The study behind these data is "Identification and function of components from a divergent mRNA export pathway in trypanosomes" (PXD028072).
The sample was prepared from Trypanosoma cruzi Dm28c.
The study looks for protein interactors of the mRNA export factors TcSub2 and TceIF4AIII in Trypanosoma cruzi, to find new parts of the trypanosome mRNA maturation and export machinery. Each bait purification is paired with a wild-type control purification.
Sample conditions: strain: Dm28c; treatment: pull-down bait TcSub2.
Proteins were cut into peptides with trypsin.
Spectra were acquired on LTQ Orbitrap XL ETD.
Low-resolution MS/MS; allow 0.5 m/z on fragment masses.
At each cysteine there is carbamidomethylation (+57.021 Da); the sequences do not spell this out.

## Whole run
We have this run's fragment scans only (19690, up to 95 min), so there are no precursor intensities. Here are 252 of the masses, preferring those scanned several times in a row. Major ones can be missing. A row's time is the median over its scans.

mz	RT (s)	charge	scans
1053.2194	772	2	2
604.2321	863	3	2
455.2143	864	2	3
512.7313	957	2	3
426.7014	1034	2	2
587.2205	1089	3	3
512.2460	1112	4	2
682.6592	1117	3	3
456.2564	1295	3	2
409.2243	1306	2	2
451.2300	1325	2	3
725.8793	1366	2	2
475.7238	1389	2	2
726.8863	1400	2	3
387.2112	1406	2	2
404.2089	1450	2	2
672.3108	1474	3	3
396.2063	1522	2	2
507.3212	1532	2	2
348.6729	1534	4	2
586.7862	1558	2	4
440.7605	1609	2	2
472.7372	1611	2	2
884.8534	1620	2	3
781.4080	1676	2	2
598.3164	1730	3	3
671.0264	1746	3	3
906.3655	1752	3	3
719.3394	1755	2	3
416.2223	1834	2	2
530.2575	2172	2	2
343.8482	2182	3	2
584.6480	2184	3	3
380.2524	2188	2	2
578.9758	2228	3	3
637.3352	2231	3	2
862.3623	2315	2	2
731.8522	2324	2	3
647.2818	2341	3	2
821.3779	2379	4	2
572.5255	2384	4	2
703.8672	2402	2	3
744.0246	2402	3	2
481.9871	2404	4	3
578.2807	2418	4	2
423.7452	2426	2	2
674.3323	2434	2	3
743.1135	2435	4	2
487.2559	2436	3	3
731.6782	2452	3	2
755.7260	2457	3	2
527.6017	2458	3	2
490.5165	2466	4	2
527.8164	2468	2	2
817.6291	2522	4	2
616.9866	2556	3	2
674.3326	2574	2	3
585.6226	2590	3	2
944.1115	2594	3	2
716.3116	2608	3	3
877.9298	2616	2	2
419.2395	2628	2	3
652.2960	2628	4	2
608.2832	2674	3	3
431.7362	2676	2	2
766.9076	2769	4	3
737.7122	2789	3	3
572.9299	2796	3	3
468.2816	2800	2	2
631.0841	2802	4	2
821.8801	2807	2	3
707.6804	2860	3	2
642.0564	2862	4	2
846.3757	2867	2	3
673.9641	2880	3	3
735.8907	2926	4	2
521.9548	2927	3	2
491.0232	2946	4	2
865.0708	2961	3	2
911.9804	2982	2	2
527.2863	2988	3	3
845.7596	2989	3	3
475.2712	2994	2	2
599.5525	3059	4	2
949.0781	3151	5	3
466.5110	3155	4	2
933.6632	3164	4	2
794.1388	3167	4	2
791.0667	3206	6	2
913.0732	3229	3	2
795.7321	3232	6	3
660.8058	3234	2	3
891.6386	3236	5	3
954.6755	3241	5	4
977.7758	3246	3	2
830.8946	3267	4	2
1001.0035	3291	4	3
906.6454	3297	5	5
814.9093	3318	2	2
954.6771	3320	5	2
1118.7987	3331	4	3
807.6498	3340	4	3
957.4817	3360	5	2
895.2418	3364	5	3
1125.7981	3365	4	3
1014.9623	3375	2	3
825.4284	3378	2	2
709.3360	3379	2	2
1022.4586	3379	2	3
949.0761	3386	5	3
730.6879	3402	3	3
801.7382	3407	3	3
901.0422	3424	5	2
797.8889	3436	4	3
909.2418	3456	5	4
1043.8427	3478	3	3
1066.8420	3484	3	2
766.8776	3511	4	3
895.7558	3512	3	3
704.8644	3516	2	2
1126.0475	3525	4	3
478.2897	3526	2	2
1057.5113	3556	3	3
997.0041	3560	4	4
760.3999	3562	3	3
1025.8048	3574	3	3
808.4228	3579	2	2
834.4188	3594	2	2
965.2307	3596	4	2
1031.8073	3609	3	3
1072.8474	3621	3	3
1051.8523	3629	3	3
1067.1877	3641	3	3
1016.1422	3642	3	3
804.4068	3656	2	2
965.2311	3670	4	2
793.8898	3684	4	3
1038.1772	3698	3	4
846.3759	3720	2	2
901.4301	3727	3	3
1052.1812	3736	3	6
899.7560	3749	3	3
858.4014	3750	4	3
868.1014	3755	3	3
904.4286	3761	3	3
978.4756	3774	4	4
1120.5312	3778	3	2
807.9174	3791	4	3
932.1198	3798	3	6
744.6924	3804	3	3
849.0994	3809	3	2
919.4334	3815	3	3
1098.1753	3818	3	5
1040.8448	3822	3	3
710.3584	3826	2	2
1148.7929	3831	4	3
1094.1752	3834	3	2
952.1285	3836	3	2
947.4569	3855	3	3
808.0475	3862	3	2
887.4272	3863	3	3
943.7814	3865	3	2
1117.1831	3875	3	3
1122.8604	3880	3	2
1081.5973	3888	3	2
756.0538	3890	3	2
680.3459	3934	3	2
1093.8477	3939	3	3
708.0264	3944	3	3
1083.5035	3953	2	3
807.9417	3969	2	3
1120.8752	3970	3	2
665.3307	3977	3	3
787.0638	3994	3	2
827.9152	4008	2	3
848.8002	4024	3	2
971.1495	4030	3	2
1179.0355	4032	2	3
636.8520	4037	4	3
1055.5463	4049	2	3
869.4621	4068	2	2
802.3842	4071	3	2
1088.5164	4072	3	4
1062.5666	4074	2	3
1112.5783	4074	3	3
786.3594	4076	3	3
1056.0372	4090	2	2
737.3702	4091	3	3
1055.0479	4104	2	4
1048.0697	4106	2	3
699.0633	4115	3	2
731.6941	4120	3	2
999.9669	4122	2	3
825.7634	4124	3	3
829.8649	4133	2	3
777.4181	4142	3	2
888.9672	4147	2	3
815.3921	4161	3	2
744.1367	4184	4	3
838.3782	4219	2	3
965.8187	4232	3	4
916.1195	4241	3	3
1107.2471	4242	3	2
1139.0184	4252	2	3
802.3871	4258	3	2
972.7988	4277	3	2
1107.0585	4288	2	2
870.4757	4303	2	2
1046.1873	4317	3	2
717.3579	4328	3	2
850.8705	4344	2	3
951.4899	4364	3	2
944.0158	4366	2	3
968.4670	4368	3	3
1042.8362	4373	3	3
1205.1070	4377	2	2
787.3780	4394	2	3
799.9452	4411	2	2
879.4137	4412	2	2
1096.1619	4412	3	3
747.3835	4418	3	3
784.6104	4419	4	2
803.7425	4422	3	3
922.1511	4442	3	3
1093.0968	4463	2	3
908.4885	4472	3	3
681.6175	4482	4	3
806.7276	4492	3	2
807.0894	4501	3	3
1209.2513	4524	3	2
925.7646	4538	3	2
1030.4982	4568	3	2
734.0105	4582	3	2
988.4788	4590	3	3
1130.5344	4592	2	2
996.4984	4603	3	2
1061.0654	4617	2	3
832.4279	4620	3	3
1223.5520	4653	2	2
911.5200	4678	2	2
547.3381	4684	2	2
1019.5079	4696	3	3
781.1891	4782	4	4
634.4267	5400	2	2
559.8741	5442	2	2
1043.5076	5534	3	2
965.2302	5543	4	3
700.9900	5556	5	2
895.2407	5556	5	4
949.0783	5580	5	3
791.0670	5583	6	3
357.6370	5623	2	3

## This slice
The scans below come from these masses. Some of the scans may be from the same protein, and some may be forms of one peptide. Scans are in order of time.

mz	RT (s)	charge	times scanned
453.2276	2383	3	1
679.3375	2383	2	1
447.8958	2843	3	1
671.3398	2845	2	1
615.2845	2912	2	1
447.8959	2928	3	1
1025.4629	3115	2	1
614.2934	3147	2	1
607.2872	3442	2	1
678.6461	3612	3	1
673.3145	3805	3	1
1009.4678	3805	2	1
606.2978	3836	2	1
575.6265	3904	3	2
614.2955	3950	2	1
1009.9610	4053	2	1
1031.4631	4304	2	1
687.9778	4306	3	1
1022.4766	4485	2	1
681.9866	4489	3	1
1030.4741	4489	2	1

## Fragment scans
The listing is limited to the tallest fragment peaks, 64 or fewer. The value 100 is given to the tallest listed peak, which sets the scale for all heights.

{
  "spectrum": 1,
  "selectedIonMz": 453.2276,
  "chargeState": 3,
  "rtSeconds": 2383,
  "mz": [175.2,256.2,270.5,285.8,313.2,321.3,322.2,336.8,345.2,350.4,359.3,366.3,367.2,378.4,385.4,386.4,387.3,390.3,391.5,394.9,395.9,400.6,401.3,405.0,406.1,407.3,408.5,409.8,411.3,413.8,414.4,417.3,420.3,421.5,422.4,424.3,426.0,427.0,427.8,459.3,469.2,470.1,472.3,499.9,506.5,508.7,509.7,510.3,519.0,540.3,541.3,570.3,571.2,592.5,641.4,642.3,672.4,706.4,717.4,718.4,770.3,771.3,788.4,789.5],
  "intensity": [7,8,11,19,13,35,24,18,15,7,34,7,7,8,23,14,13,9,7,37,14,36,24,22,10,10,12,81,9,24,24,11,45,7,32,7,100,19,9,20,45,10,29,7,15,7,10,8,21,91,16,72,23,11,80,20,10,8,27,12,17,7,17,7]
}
Possible sequences:
1. RVGEQFTAM[+15.9949]FR 99%
From: Tubulin beta chain (P08562)
Ion assignments: {"175.2": "y1", "322.2": "y2", "469.2": "y3", "540.3": "y4", "641.4": "y5", "321.3": "y5++", "788.4": "y6", "394.9": "y6++", "256.2": "b2", "313.2": "b3", "570.3": "b5", "285.8": "b5++", "717.4": "b6", "359.3": "b6++", "409.8": "b7++", "519.0": "b9++", "424.3": "b4-H2O", "350.4": "b6-H2O++", "592.5": "b10++ or y10-H2O++", "470.1": "y3 isotope", "541.3": "y4 isotope", "571.2": "b5 isotope", "642.3": "y5 isotope", "718.4": "b6 isotope", "789.5": "y6 isotope"}

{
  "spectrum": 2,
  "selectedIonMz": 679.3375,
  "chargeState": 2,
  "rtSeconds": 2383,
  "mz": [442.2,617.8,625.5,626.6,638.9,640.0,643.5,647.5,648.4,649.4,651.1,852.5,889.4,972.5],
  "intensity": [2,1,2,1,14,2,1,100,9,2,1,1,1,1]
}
Possible sequences:
1. RVGEQFTAM[+15.9949]FR 60%
From: Tubulin beta chain (P08562), if the peptide is right
Ion assignments: {"442.2": "b4"}

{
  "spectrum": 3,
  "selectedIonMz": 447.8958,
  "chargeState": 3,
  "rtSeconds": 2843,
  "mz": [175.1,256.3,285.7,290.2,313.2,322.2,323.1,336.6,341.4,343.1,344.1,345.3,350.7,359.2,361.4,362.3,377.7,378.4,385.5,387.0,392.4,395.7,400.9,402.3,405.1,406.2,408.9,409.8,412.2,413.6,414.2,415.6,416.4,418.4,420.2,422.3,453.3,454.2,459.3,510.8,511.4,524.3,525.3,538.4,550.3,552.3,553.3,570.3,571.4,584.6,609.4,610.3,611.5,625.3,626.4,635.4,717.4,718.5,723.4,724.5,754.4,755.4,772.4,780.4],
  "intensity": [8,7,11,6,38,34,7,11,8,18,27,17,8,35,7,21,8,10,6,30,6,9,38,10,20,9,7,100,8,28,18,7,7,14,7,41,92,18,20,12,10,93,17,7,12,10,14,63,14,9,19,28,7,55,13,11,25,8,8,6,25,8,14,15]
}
Compared with scan 1, this peptide measures about 16.00 Da lighter. Shared peaks include that scan's b2, b5, b5++, b6, b6++, b7++, y1 and y2. Shifted by that mass, divided by the ion's charge: that scan's b9++ to 510.8, y3 to 453.3, y4 to 524.3, y5 to 625.3, y6 to 772.4.
Possible sequences:
1. RVGEQFTAMFR 99%
From: Tubulin beta chain (P08562)
Ion assignments: {"175.1": "y1", "322.2": "y2", "453.3": "y3", "524.3": "y4", "625.3": "y5", "772.4": "y6", "387.0": "y6++", "256.3": "b2", "570.3": "b5", "285.7": "b5++", "717.4": "b6", "359.2": "b6++", "409.8": "b7++", "510.8": "b9++", "400.9": "b7-H2O++", "414.2": "a4", "313.2": "b3 or y5++", "584.6": "b10++ or y10-H2O++", "454.2": "y3 isotope", "525.3": "y4 isotope", "571.4": "b5 isotope", "626.4": "y5 isotope", "718.5": "b6 isotope"}

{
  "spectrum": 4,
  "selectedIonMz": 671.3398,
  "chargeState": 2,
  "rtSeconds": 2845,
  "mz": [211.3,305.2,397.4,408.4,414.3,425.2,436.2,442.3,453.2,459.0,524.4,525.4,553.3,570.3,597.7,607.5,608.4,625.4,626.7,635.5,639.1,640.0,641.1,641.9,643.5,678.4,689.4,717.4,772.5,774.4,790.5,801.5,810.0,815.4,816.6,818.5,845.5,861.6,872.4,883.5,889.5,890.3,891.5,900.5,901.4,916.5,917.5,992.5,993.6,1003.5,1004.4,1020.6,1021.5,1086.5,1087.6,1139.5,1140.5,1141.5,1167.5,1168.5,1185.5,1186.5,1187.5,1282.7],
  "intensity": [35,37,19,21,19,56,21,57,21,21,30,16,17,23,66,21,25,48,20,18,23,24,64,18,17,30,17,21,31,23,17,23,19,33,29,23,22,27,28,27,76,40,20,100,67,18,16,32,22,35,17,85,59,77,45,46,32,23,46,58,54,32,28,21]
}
The same neutral mass as scan 3, at another charge and at about the same time. Recurring here: scan 3's b5, b6, y3, y4, y5 and y6.
Possible sequences:
1. RVGEQFTAMFR 99%
From: Tubulin beta chain (P08562)
Ion assignments: {"453.2": "y3", "524.4": "y4", "625.4": "y5", "772.5": "y6", "900.5": "y7", "1086.5": "y9", "1185.5": "y10", "442.3": "b4", "570.3": "b5", "717.4": "b6", "818.5": "b7", "889.5": "b8", "1020.6": "b9", "1167.5": "b10", "425.2": "b4-NH3", "553.3": "b5-NH3", "801.5": "b7-NH3", "872.4": "b8-NH3", "1003.5": "b9-NH3", "414.3": "a4", "689.4": "a6", "790.5": "a7", "890.3": "b8 isotope", "901.4": "y7 isotope", "1004.4": "b9-NH3 isotope", "1021.5": "b9 isotope", "1087.6": "y9 isotope", "1186.5": "y10 isotope"}

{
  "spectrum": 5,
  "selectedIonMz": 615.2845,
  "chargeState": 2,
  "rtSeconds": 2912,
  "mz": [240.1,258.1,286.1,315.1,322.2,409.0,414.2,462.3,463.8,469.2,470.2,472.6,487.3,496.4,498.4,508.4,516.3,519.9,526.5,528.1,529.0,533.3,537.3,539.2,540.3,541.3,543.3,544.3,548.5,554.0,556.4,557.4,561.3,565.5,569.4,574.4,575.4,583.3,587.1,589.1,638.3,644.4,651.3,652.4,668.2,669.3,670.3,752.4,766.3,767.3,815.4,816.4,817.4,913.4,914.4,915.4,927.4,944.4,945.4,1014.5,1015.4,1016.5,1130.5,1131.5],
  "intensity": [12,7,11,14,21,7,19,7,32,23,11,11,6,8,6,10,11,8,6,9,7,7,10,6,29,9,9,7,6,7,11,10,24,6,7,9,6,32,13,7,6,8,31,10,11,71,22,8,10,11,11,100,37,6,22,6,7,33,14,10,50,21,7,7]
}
Compared with scan 1, the neutral mass is about 128.11 Da lighter. The peaks in common include scan 1's y2, y3 and y4.
Possible sequences:
1. VGEQFT[+27.9949]AM[+15.9949]FR 90%
From: Tubulin beta chain (P08562)
Ion assignments: {"322.2": "y2", "469.2": "y3", "540.3": "y4", "669.3": "y5", "816.4": "y6", "944.4": "y7", "537.3": "y8++", "1130.5": "y9", "286.1": "b3", "414.2": "b4", "561.3": "b5", "927.4": "y7-NH3", "463.8": "y7-H2O++", "543.3": "b5-H2O", "258.1": "a3", "533.3": "a5", "541.3": "y4 isotope", "670.3": "y5 isotope", "817.4": "y6 isotope", "945.4": "y7 isotope"}

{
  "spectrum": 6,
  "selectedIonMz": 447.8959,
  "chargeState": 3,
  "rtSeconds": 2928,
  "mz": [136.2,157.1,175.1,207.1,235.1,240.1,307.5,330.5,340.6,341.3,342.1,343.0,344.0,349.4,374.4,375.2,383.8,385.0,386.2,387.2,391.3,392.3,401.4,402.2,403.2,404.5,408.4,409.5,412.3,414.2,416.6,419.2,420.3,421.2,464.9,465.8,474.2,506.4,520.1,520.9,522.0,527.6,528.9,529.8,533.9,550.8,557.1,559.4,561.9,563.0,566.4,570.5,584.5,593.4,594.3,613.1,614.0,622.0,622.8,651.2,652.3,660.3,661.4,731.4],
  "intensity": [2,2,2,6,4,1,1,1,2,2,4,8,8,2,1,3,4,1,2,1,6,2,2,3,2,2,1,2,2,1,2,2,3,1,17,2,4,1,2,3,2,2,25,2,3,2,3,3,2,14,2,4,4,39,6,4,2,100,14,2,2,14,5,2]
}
Possible sequences:
1. VGEQFTAMFRR 99%
From: Tubulin beta chain (P08562)
Ion assignments: {"391.3": "y6++", "464.9": "y7++", "528.9": "y8++", "593.4": "y9++", "622.0": "y10++"}

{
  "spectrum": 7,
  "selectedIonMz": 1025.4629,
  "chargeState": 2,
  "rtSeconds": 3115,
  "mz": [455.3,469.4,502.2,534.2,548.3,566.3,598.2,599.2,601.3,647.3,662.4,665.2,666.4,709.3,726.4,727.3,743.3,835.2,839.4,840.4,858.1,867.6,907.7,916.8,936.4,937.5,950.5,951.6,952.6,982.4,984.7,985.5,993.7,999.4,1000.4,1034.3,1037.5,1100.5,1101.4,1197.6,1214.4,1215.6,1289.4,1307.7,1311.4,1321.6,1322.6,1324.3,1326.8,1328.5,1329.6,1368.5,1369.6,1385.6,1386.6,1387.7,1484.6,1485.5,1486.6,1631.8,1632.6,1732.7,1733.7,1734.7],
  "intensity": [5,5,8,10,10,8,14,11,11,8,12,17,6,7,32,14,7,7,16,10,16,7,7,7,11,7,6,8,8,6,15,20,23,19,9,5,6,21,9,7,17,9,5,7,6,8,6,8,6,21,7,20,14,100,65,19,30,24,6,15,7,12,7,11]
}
Possible sequences:
1. M[+15.9949]AVTFVGNNTCIQEM[+15.9949]FR 99%
From: Tubulin beta chain (P08562)
Ion assignments: {"598.2": "y4", "726.4": "y5", "839.4": "y6", "999.4": "y7", "1100.5": "y8", "1214.4": "y9", "1328.5": "y10", "1385.6": "y11", "1484.6": "y12", "743.3": "y12++", "1631.8": "y13", "1732.7": "y14", "566.3": "b5", "665.2": "b6", "950.5": "b9", "709.3": "y5-NH3", "982.4": "y7-NH3", "1197.6": "y9-NH3", "1368.5": "y11-NH3", "548.3": "b5-H2O", "647.3": "b6-H2O", "1307.7": "b12-NH3", "666.4": "b6 isotope", "727.3": "y5 isotope", "840.4": "y6 isotope", "1000.4": "y7 isotope", "1101.4": "y8 isotope", "1215.6": "y9 isotope", "1329.6": "y10 isotope", "1369.6": "y11-NH3 isotope", "1386.6": "y11 isotope", "1485.5": "y12 isotope", "1632.6": "y13 isotope", "1733.7": "y14 isotope"}

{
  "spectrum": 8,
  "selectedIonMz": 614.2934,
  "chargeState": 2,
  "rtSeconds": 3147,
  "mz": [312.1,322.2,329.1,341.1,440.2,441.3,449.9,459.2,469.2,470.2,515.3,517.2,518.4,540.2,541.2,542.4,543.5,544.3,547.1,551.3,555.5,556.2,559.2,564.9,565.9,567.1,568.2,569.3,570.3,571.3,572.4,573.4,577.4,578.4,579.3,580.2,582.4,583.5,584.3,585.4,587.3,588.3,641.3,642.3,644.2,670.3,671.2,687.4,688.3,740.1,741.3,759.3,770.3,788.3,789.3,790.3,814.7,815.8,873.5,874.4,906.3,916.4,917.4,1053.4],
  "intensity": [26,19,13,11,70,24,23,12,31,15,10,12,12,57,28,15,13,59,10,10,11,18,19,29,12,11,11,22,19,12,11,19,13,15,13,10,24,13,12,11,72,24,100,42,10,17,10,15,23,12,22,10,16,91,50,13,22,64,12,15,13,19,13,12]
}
Against scan 5, this peptide measures about 1.98 Da lighter. Recurring here: that scan's y2, y3 and y4.
Possible sequences:
1. [+26.0157]-VGEQFTAM[+15.9949]FR 85%
From: Tubulin beta chain (P08562)
Ion assignments: {"322.2": "y2", "469.2": "y3", "540.2": "y4", "641.3": "y5", "788.3": "y6", "916.4": "y7", "312.1": "b3", "440.2": "b4", "587.3": "b5", "688.3": "b6", "759.3": "b7", "906.3": "b8", "1053.4": "b9", "569.3": "b5-H2O", "670.3": "b6-H2O", "441.3": "b4 isotope", "588.3": "b5 isotope", "642.3": "y5 isotope", "789.3": "y6 isotope", "917.4": "y7 isotope"}

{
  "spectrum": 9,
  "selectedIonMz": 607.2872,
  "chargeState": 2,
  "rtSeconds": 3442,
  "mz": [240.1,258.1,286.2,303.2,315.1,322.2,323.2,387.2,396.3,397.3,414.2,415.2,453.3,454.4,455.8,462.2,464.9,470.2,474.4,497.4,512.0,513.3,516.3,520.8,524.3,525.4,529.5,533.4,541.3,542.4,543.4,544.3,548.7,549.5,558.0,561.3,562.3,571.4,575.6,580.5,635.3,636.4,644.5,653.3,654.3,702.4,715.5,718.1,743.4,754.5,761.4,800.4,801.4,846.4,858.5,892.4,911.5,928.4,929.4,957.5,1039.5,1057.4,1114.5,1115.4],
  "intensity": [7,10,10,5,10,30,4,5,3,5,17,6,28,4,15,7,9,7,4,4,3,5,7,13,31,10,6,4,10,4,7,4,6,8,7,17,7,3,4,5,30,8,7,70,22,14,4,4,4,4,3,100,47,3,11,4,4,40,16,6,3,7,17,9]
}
Relative to scan 5, the neutral mass is about 15.99 Da lighter. Shared peaks include scan 5's b3, b4, b5 and y2. Moved by the same mass: that scan's y3 to 453.3, y4 to 524.3, y5 to 653.3, y6 to 800.4, y7 to 928.4.
Possible sequences:
1. VGEQFT[+27.9949]AMFR 90%
From: Tubulin beta chain (P08562)
Ion assignments: {"322.2": "y2", "453.3": "y3", "524.3": "y4", "653.3": "y5", "800.4": "y6", "928.4": "y7", "464.9": "y7++", "1057.4": "y8", "1114.5": "y9", "558.0": "y9++", "286.2": "b3", "414.2": "b4", "561.3": "b5", "761.4": "b7", "892.4": "b8", "635.3": "y5-H2O", "911.5": "y7-NH3", "455.8": "y7-H2O++", "396.3": "b4-H2O", "397.3": "b4-NH3", "543.4": "b5-H2O", "743.4": "b7-H2O", "258.1": "a3", "415.2": "b4 isotope", "454.4": "y3 isotope", "525.4": "y4 isotope", "562.3": "b5 isotope", "654.3": "y5 isotope", "801.4": "y6 isotope", "929.4": "y7 isotope", "1115.4": "y9 isotope"}

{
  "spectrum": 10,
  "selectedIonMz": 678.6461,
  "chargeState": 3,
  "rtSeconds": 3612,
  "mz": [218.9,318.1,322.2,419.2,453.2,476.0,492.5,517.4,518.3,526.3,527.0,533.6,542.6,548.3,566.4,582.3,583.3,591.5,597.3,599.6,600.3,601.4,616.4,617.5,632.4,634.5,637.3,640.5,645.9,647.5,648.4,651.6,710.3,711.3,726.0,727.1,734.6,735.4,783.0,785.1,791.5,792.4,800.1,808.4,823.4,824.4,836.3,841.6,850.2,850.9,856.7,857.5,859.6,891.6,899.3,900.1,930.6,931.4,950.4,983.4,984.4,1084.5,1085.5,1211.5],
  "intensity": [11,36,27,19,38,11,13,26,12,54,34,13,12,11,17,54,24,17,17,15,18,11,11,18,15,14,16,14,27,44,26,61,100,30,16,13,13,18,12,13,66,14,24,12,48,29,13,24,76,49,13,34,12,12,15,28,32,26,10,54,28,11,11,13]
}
Relative to scan 7, the neutral mass is about 15.99 Da lighter. Shared peaks include scan 7's b5 and b9. Shifted by that mass: scan 7's y4 to 582.3, y5 to 710.3, y6 to 823.4, y7 to 983.4, y8 to 1084.5.
Possible sequences:
1. M[+15.9949]AVTFVGNNTCIQEMFR 99%
From: Tubulin beta chain (P08562)
Ion assignments: {"322.2": "y2", "453.2": "y3", "582.3": "y4", "710.3": "y5", "823.4": "y6", "983.4": "y7", "1084.5": "y8", "542.6": "y8++", "599.6": "y9++", "808.4": "y13++", "218.9": "b2", "318.1": "b3", "419.2": "b4", "566.4": "b5", "836.3": "b8", "950.4": "b9", "476.0": "b9++", "526.3": "b10++", "1211.5": "b11", "791.5": "b14++", "930.6": "b16++", "726.0": "y12-H2O++", "548.3": "b5-H2O", "517.4": "b10-H2O++", "597.3": "b11-H2O++", "637.3": "a6", "583.3": "y4 isotope", "711.3": "y5 isotope", "824.4": "y6 isotope", "984.4": "y7 isotope"}

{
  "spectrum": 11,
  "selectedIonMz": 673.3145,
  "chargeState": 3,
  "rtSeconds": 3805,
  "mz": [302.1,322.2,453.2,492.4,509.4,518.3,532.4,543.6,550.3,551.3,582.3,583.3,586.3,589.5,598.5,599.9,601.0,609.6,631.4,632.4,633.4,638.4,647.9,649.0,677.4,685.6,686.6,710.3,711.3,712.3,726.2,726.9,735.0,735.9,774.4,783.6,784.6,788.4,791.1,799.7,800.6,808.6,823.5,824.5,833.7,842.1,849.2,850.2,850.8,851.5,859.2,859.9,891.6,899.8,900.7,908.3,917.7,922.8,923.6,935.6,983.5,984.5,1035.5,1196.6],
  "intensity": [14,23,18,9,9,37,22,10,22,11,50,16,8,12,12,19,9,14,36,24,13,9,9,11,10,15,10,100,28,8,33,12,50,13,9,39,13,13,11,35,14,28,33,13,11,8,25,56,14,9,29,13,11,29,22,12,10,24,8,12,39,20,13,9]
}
Compared with scan 10, the neutral mass is about 15.99 Da lighter. Shared peaks include scan 10's y2, y3, y4, y5, y6, y7, y9++ and y13++. Shifted by that mass, divided by the ion's charge: scan 10's b3 to 302.1, b5 to 550.3, b10++ to 518.3, b14++ to 783.6.
Possible sequences:
1. MAVTFVGNNTCIQEMFR 99%
From: Tubulin beta chain (P08562)
Ion assignments: {"322.2": "y2", "453.2": "y3", "582.3": "y4", "710.3": "y5", "823.5": "y6", "983.5": "y7", "492.4": "y7++", "599.9": "y9++", "685.6": "y11++", "735.0": "y12++", "808.6": "y13++", "859.2": "y14++", "302.1": "b3", "550.3": "b5", "1035.5": "b10", "518.3": "b10++", "598.5": "b11++", "783.6": "b14++", "849.2": "b15++", "631.4": "b6-H2O", "509.4": "b10-H2O++", "589.5": "b11-H2O++", "774.4": "b14-H2O++", "551.3": "b5 isotope", "583.3": "y4 isotope", "711.3": "y5 isotope", "824.5": "y6 isotope", "984.5": "y7 isotope"}

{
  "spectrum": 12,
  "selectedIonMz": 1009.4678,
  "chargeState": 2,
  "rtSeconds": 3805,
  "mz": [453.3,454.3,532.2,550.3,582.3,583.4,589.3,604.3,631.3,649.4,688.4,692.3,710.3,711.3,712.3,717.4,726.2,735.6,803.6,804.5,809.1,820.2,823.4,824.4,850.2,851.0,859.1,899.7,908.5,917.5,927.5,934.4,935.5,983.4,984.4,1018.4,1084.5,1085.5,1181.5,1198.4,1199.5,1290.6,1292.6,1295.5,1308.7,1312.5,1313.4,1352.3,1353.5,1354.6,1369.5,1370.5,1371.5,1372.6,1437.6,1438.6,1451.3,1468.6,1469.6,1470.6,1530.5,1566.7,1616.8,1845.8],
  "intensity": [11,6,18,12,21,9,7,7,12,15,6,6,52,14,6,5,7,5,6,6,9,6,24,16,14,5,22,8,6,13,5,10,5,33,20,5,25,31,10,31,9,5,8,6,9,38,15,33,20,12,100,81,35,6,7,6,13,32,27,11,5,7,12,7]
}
The same neutral mass as scan 11, in a different charge state and at about the same time. Recurring here: that scan's b5, y3, y4, y5, y6, y7 and y14++.
Possible sequences:
1. MAVTFVGNNTCIQEMFR 99%
From: Tubulin beta chain (P08562)
Ion assignments: {"453.3": "y3", "582.3": "y4", "710.3": "y5", "823.4": "y6", "983.4": "y7", "1084.5": "y8", "1198.4": "y9", "1312.5": "y10", "1369.5": "y11", "1468.6": "y12", "859.1": "y14++", "908.5": "y15++", "550.3": "b5", "649.4": "b6", "820.2": "b8", "934.4": "b9", "1308.7": "b12", "692.3": "y5-H2O", "1181.5": "y9-NH3", "1295.5": "y10-NH3", "532.2": "b5-H2O", "631.3": "b6-H2O", "688.4": "b7-H2O", "917.5": "b9-NH3", "1018.4": "b10-NH3", "1290.6": "b12-H2O", "583.4": "y4 isotope", "711.3": "y5 isotope", "824.4": "y6 isotope", "935.5": "b9 isotope", "984.4": "y7 isotope", "1199.5": "y9 isotope", "1313.4": "y10 isotope", "1370.5": "y11 isotope", "1469.6": "y12 isotope"}

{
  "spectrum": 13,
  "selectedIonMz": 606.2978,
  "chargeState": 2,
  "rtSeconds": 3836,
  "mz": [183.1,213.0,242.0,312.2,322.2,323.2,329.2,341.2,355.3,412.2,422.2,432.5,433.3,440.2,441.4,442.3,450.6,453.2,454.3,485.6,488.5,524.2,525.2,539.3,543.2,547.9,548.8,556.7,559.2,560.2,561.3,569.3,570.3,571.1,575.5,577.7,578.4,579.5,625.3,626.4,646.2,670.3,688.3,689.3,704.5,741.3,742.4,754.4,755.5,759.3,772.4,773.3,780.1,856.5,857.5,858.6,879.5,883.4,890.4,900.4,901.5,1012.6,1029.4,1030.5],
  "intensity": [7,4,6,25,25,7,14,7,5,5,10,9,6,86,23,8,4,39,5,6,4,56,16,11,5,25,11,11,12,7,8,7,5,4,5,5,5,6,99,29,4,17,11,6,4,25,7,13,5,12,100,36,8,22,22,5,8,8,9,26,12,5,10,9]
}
Against scan 8, the neutral mass is about 15.99 Da lighter. Shared peaks include that scan's b3, b4, b6, b7 and y2. Shifted by that mass: that scan's b8 to 890.4, y3 to 453.2, y4 to 524.2, y5 to 625.3, y6 to 772.4.
Possible sequences:
1. [+26.0157]-VGEQFTAMFR 75%
From: Tubulin beta chain (P08562), if the peptide is right
Ion assignments: {"322.2": "y2", "453.2": "y3", "524.2": "y4", "625.3": "y5", "772.4": "y6", "900.4": "y7", "1029.4": "y8", "183.1": "b2", "312.2": "b3", "440.2": "b4", "688.3": "b6", "759.3": "b7", "890.4": "b8", "754.4": "y6-H2O", "883.4": "y7-NH3", "422.2": "b4-H2O", "569.3": "b5-H2O", "670.3": "b6-H2O", "741.3": "b7-H2O", "412.2": "a4", "454.3": "y3 isotope", "525.2": "y4 isotope", "626.4": "y5 isotope", "689.3": "b6 isotope", "755.5": "y6-H2O isotope", "773.3": "y6 isotope", "901.5": "y7 isotope"}

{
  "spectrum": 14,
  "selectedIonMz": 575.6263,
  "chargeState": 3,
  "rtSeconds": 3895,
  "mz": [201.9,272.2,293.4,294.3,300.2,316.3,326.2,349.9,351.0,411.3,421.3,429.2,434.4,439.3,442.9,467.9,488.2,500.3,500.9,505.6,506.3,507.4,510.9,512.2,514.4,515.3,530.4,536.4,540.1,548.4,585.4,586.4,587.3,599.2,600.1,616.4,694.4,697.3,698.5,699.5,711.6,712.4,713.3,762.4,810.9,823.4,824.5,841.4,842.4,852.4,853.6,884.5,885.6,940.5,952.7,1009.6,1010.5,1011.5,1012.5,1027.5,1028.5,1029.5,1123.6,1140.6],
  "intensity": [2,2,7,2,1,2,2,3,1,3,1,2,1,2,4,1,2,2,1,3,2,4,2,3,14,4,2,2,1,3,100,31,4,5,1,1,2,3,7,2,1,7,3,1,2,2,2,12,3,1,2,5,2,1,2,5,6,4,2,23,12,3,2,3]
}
Possible sequences:
1. NSSYFIEWIPNNIK 99%
From: Tubulin beta chain (P08562)
Ion assignments: {"585.4": "y5", "293.4": "y5++", "698.5": "y6", "349.9": "y6++", "884.5": "y7", "442.9": "y7++", "507.4": "y8++", "599.2": "b5", "712.4": "b6", "841.4": "b7", "1027.5": "b8", "514.4": "b8++", "1140.6": "b9", "694.4": "b6-H2O", "1009.6": "b8-H2O", "1010.5": "b8-NH3", "586.4": "y5 isotope", "600.1": "b5 isotope", "699.5": "y6 isotope", "713.3": "b6 isotope", "842.4": "b7 isotope", "885.6": "y7 isotope", "1011.5": "b8-NH3 isotope", "1028.5": "b8 isotope"}

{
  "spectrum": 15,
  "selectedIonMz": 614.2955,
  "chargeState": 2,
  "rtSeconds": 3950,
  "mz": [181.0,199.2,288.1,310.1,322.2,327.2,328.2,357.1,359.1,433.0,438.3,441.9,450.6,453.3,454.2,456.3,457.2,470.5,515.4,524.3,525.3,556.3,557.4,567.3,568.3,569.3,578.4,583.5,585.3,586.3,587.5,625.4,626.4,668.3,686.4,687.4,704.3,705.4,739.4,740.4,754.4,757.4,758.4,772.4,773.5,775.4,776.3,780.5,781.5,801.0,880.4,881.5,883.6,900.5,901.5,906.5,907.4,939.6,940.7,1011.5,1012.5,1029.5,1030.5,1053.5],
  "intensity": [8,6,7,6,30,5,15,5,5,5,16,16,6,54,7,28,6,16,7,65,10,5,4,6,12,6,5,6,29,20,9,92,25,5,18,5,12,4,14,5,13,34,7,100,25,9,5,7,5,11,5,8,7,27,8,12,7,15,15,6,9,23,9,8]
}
Against scan 9, this peptide measures about 14.02 Da heavier. The peaks in common include that scan's y2, y3 and y4. Shifted by that mass: scan 9's b7 to 775.4, b8 to 906.5.
Possible sequences:
1. [+42.0106]-VGEQFTAMFR 85%
From: Tubulin beta chain (P08562)
Ion assignments: {"322.2": "y2", "453.3": "y3", "524.3": "y4", "625.4": "y5", "772.4": "y6", "900.5": "y7", "1029.5": "y8", "515.4": "y8++", "199.2": "b2", "328.2": "b3", "456.3": "b4", "704.3": "b6", "775.4": "b7", "906.5": "b8", "1053.5": "b9", "754.4": "y6-H2O", "441.9": "y7-H2O++", "1011.5": "y8-H2O", "1012.5": "y8-NH3", "310.1": "b3-H2O", "438.3": "b4-H2O", "585.3": "b5-H2O", "686.4": "b6-H2O", "757.4": "b7-H2O", "454.2": "y3 isotope", "457.2": "b4 isotope", "525.3": "y4 isotope", "626.4": "y5 isotope", "705.4": "b6 isotope", "773.5": "y6 isotope", "776.3": "b7 isotope", "901.5": "y7 isotope", "907.4": "b8 isotope", "1030.5": "y8 isotope"}

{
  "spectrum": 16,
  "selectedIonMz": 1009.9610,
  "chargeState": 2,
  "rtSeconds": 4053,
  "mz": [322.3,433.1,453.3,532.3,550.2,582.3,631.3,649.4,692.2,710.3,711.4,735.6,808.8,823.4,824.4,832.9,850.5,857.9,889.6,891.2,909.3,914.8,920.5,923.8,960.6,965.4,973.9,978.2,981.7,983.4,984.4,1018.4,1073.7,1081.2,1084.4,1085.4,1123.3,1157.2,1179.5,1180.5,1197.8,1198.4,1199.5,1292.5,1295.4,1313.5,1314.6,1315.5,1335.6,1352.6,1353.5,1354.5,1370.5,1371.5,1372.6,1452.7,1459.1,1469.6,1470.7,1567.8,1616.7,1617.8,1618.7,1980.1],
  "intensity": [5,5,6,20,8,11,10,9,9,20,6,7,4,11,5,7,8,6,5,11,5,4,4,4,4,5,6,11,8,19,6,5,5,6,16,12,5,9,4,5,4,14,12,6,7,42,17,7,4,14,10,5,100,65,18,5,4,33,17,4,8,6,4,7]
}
Compared with scan 11, the neutral mass is about 0.99 Da heavier. The peaks in common include scan 11's b5, y2, y3, y4, y5, y6, y7 and y13++.
Possible sequences:
1. MAVTFVGN[+0.9840]NTCIQEMFR 80%
2. MAVTFVGNN[+0.9840]TCIQEMFR 20%
The fragments leave the site open.
From: Tubulin beta chain (P08562)
Ion assignments, taking the likeliest candidate: {"322.3": "y2", "453.3": "y3", "582.3": "y4", "710.3": "y5", "823.4": "y6", "983.4": "y7", "1084.4": "y8", "1198.4": "y9", "1313.5": "y10", "1370.5": "y11", "1469.6": "y12", "735.6": "y12++", "1616.7": "y13", "808.8": "y13++", "550.2": "b5", "649.4": "b6", "692.2": "y5-H2O", "965.4": "y7-H2O", "1180.5": "y9-H2O", "1295.4": "y10-H2O", "1352.6": "y11-H2O", "1452.7": "y12-NH3", "850.5": "y14-H2O++", "532.3": "b5-H2O", "631.3": "b6-H2O", "1018.4": "b10-H2O", "1179.5": "b11-NH3", "1292.5": "b12-NH3", "711.4": "y5 isotope", "824.4": "y6 isotope", "984.4": "y7 isotope", "1085.4": "y8 isotope", "1199.5": "y9 isotope", "1314.6": "y10 isotope", "1371.5": "y11 isotope", "1470.7": "y12 isotope", "1617.8": "y13 isotope"}

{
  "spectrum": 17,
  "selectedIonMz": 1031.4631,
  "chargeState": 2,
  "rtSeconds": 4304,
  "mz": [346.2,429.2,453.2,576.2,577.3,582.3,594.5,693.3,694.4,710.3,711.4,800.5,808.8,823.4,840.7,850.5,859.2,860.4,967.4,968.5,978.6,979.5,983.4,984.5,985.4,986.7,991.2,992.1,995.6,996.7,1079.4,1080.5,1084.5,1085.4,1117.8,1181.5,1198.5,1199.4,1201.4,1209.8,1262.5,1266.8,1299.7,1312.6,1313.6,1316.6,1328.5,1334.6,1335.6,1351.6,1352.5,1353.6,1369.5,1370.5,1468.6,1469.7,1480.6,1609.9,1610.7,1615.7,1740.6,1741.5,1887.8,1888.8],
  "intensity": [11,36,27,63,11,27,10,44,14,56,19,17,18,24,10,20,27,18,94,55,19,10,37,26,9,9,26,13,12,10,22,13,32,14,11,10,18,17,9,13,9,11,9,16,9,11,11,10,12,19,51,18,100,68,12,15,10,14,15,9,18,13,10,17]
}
Compared with scan 10, the neutral mass is about 28.00 Da heavier. Recurring here: scan 10's y3, y4, y5, y6, y7, y8 and y13++. Shifted by that mass: scan 10's b3 to 346.2.
Possible sequences:
1. [+27.9949]-M[+15.9949]AVTFVGNNTCIQEMFR 90%
From: Tubulin beta chain (P08562)
Ion assignments: {"453.2": "y3", "582.3": "y4", "710.3": "y5", "823.4": "y6", "983.4": "y7", "1084.5": "y8", "1198.5": "y9", "1312.6": "y10", "1369.5": "y11", "1468.6": "y12", "1615.7": "y13", "808.8": "y13++", "346.2": "b3", "693.3": "b6", "1079.4": "b10", "1352.5": "b12", "1480.6": "b13", "1740.6": "b15", "1887.8": "b16", "1181.5": "y9-NH3", "1351.6": "y11-H2O", "429.2": "b4-H2O", "576.2": "b5-H2O", "1334.6": "b12-H2O", "1335.6": "b12-NH3", "577.3": "b5-H2O isotope", "694.4": "b6 isotope", "711.4": "y5 isotope", "984.5": "y7 isotope", "1080.5": "b10 isotope", "1085.4": "y8 isotope", "1313.6": "y10 isotope", "1353.6": "b12 isotope", "1370.5": "y11 isotope", "1741.5": "b15 isotope"}

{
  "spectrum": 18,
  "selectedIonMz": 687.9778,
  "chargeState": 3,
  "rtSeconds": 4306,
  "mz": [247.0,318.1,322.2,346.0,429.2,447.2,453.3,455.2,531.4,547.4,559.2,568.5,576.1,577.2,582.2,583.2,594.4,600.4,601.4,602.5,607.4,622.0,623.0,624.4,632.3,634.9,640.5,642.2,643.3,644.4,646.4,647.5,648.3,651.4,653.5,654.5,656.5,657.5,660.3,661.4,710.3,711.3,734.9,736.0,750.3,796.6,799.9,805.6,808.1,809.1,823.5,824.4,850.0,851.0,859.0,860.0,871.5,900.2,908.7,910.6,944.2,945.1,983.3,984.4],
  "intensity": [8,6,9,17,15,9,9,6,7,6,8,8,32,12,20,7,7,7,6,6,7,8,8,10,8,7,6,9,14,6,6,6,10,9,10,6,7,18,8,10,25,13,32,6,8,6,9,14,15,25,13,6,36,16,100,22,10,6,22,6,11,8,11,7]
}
Same neutral mass as scan 17, at another charge and at about the same time. The peaks in common include that scan's b3, y3, y4, y5, y6 and y7.
Possible sequences:
1. [+27.9949]-M[+15.9949]AVTFVGNNTCIQEMFR 85%
From: Tubulin beta chain (P08562)
Ion assignments: {"322.2": "y2", "453.3": "y3", "582.2": "y4", "710.3": "y5", "823.5": "y6", "983.3": "y7", "734.9": "y12++", "859.0": "y14++", "908.7": "y15++", "247.0": "b2", "346.0": "b3", "447.2": "b4", "594.4": "b5", "750.3": "b7", "805.6": "b14++", "850.0": "y14-H2O++", "429.2": "b4-H2O", "576.1": "b5-H2O", "318.1": "a3", "944.2": "y16++ or b16++", "577.2": "b5-H2O isotope", "583.2": "y4 isotope", "711.3": "y5 isotope", "824.4": "y6 isotope", "984.4": "y7 isotope"}

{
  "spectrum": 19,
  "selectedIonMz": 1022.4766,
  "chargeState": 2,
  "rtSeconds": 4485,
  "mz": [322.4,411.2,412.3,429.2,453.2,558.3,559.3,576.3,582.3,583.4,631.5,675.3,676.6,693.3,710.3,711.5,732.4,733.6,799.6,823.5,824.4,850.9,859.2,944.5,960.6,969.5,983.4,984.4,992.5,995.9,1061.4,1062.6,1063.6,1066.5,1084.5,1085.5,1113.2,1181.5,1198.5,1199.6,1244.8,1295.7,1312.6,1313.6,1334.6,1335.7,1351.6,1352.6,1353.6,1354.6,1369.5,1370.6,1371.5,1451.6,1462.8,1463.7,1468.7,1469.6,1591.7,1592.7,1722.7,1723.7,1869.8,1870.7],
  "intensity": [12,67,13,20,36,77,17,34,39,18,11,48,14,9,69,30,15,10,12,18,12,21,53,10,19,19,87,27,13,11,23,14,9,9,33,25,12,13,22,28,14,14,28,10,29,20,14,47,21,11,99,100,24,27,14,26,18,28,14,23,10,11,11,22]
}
Compared with scan 11, the neutral mass is about 26.02 Da heavier. Recurring here: that scan's y3, y4, y5, y6, y7 and y14++. Moved by the same mass: scan 11's b5 to 576.3, b10 to 1061.4.
Possible sequences:
1. [+26.0157]-MAVTFVGNNTCIQEMFR 90%
From: Tubulin beta chain (P08562)
Ion assignments: {"453.2": "y3", "582.3": "y4", "710.3": "y5", "823.5": "y6", "983.4": "y7", "1084.5": "y8", "1198.5": "y9", "1312.6": "y10", "1369.5": "y11", "1468.7": "y12", "859.2": "y14++", "429.2": "b4", "576.3": "b5", "675.3": "b6", "732.4": "b7", "1061.4": "b10", "1334.6": "b12", "1462.8": "b13", "1591.7": "b14", "1722.7": "b15", "1869.8": "b16", "693.3": "y5-NH3", "1066.5": "y8-H2O", "1181.5": "y9-NH3", "1351.6": "y11-H2O", "411.2": "b4-H2O", "558.3": "b5-H2O", "412.3": "b4-H2O isotope", "559.3": "b5-H2O isotope", "583.4": "y4 isotope", "824.4": "y6 isotope", "984.4": "y7 isotope", "1085.5": "y8 isotope", "1313.6": "y10 isotope", "1335.7": "b12 isotope", "1370.6": "y11 isotope", "1723.7": "b15 isotope"}

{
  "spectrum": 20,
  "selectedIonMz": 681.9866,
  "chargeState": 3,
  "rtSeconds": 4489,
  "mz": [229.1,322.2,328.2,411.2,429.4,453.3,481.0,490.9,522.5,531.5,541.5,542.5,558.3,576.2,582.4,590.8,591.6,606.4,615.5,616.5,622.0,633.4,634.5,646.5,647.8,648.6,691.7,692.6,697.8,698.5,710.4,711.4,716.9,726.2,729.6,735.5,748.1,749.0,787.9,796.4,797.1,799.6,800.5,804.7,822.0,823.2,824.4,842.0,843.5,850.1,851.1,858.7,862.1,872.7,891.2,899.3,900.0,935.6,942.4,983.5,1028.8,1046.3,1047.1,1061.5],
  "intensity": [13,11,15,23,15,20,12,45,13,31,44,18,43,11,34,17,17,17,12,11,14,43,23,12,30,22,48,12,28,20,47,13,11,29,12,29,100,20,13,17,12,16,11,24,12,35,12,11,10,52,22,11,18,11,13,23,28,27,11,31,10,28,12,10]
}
Same neutral mass as scan 19, in a different charge state and at about the same time. Shared peaks include that scan's b4, b5, b10, y3, y4, y5, y6 and y7.
Possible sequences:
1. [+26.0157]-MAVTFVGNNTCIQEMFR 85%
From: Tubulin beta chain (P08562)
Ion assignments: {"322.2": "y2", "453.3": "y3", "582.4": "y4", "710.4": "y5", "823.2": "y6", "983.5": "y7", "229.1": "b2", "328.2": "b3", "429.4": "b4", "576.2": "b5", "481.0": "b9++", "1061.5": "b10", "531.5": "b10++", "796.4": "b14++", "862.1": "b15++", "411.2": "b4-H2O", "558.3": "b5-H2O", "522.5": "b10-H2O++", "711.4": "y5 isotope", "824.4": "y6 isotope"}

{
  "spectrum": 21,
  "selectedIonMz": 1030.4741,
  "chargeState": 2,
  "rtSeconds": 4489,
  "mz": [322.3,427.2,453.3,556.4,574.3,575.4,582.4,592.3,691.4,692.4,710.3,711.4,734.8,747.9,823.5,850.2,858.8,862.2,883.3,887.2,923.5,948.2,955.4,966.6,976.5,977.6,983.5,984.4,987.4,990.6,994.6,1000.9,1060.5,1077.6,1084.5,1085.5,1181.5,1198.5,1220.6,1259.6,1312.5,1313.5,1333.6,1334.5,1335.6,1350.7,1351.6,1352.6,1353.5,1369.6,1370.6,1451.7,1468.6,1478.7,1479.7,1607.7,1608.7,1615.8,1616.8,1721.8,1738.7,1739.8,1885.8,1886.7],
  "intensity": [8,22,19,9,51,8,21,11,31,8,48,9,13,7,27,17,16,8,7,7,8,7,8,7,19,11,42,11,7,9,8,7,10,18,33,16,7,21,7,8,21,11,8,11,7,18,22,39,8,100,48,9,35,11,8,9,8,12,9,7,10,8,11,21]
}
Compared with scan 11, this peptide measures about 42.01 Da heavier. The peaks in common include scan 11's y2, y3, y4, y5, y6, y7, y12++ and y14++. Shifted by that mass: scan 11's b5 to 592.3, b10 to 1077.6.
Possible sequences:
1. [+42.0106]-MAVTFVGNNTCIQEMFR 90%
From: Tubulin beta chain (P08562)
Ion assignments: {"322.3": "y2", "453.3": "y3", "582.4": "y4", "710.3": "y5", "823.5": "y6", "983.5": "y7", "1084.5": "y8", "1198.5": "y9", "1312.5": "y10", "1369.6": "y11", "1468.6": "y12", "734.8": "y12++", "1615.8": "y13", "858.8": "y14++", "592.3": "b5", "691.4": "b6", "862.2": "b8", "976.5": "b9", "1077.6": "b10", "1350.7": "b12", "1478.7": "b13", "1607.7": "b14", "1738.7": "b15", "1885.8": "b16", "966.6": "y7-NH3", "1181.5": "y9-NH3", "1351.6": "y11-H2O", "1352.6": "y11-NH3", "1451.7": "y12-NH3", "427.2": "b4-H2O", "574.3": "b5-H2O", "1060.5": "b10-NH3", "1220.6": "b11-NH3", "1333.6": "b12-NH3", "1721.8": "b15-NH3", "575.4": "b5-H2O isotope", "692.4": "b6 isotope", "711.4": "y5 isotope", "977.6": "b9 isotope", "984.4": "y7 isotope", "1085.5": "y8 isotope", "1313.5": "y10 isotope", "1353.5": "y11-NH3 isotope", "1370.6": "y11 isotope", "1479.7": "b13 isotope", "1608.7": "b14 isotope", "1616.8": "y13 isotope", "1739.8": "b15 isotope"}

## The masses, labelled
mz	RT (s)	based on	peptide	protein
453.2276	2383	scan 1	RVGEQFTAM[+15.9949]FR	Tubulin beta chain (P08562)
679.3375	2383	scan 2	RVGEQFTAM[+15.9949]FR (uncertain)	Tubulin beta chain (P08562), if the peptide is right
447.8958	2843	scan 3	RVGEQFTAMFR	Tubulin beta chain (P08562)
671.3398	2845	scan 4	RVGEQFTAMFR	Tubulin beta chain (P08562)
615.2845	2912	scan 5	VGEQFT[+27.9949]AM[+15.9949]FR	Tubulin beta chain (P08562)
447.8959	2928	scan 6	VGEQFTAMFRR	Tubulin beta chain (P08562)
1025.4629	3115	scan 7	M[+15.9949]AVTFVGNNTCIQEM[+15.9949]FR	Tubulin beta chain (P08562)
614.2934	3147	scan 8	[+26.0157]-VGEQFTAM[+15.9949]FR	Tubulin beta chain (P08562)
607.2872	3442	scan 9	VGEQFT[+27.9949]AMFR	Tubulin beta chain (P08562)
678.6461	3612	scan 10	M[+15.9949]AVTFVGNNTCIQEMFR	Tubulin beta chain (P08562)
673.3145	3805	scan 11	MAVTFVGNNTCIQEMFR	Tubulin beta chain (P08562)
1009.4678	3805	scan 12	MAVTFVGNNTCIQEMFR	Tubulin beta chain (P08562)
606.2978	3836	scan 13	[+26.0157]-VGEQFTAMFR (uncertain)	Tubulin beta chain (P08562), if the peptide is right
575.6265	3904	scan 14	NSSYFIEWIPNNIK	Tubulin beta chain (P08562)
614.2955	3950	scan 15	[+42.0106]-VGEQFTAMFR	Tubulin beta chain (P08562)
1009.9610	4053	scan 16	MAVTFVGN[+0.9840]NTCIQEMFR (site uncertain)	Tubulin beta chain (P08562)
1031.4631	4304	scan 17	[+27.9949]-M[+15.9949]AVTFVGNNTCIQEMFR	Tubulin beta chain (P08562)
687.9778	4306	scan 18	[+27.9949]-M[+15.9949]AVTFVGNNTCIQEMFR	Tubulin beta chain (P08562)
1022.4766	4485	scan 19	[+26.0157]-MAVTFVGNNTCIQEMFR	Tubulin beta chain (P08562)
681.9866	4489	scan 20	[+26.0157]-MAVTFVGNNTCIQEMFR	Tubulin beta chain (P08562)
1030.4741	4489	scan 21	[+42.0106]-MAVTFVGNNTCIQEMFR	Tubulin beta chain (P08562)

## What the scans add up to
- Scans 1, 3, 4, 5, 6, 7, 8, 9, 10, 11, 12, 14, 15, 16, 17, 18, 19, 20 and 21: 5 peptides of Tubulin beta chain (P08562). These scans cover residues 337-350 and 363-391 of its 442 residues. Scans 2 and 13 may belong here too.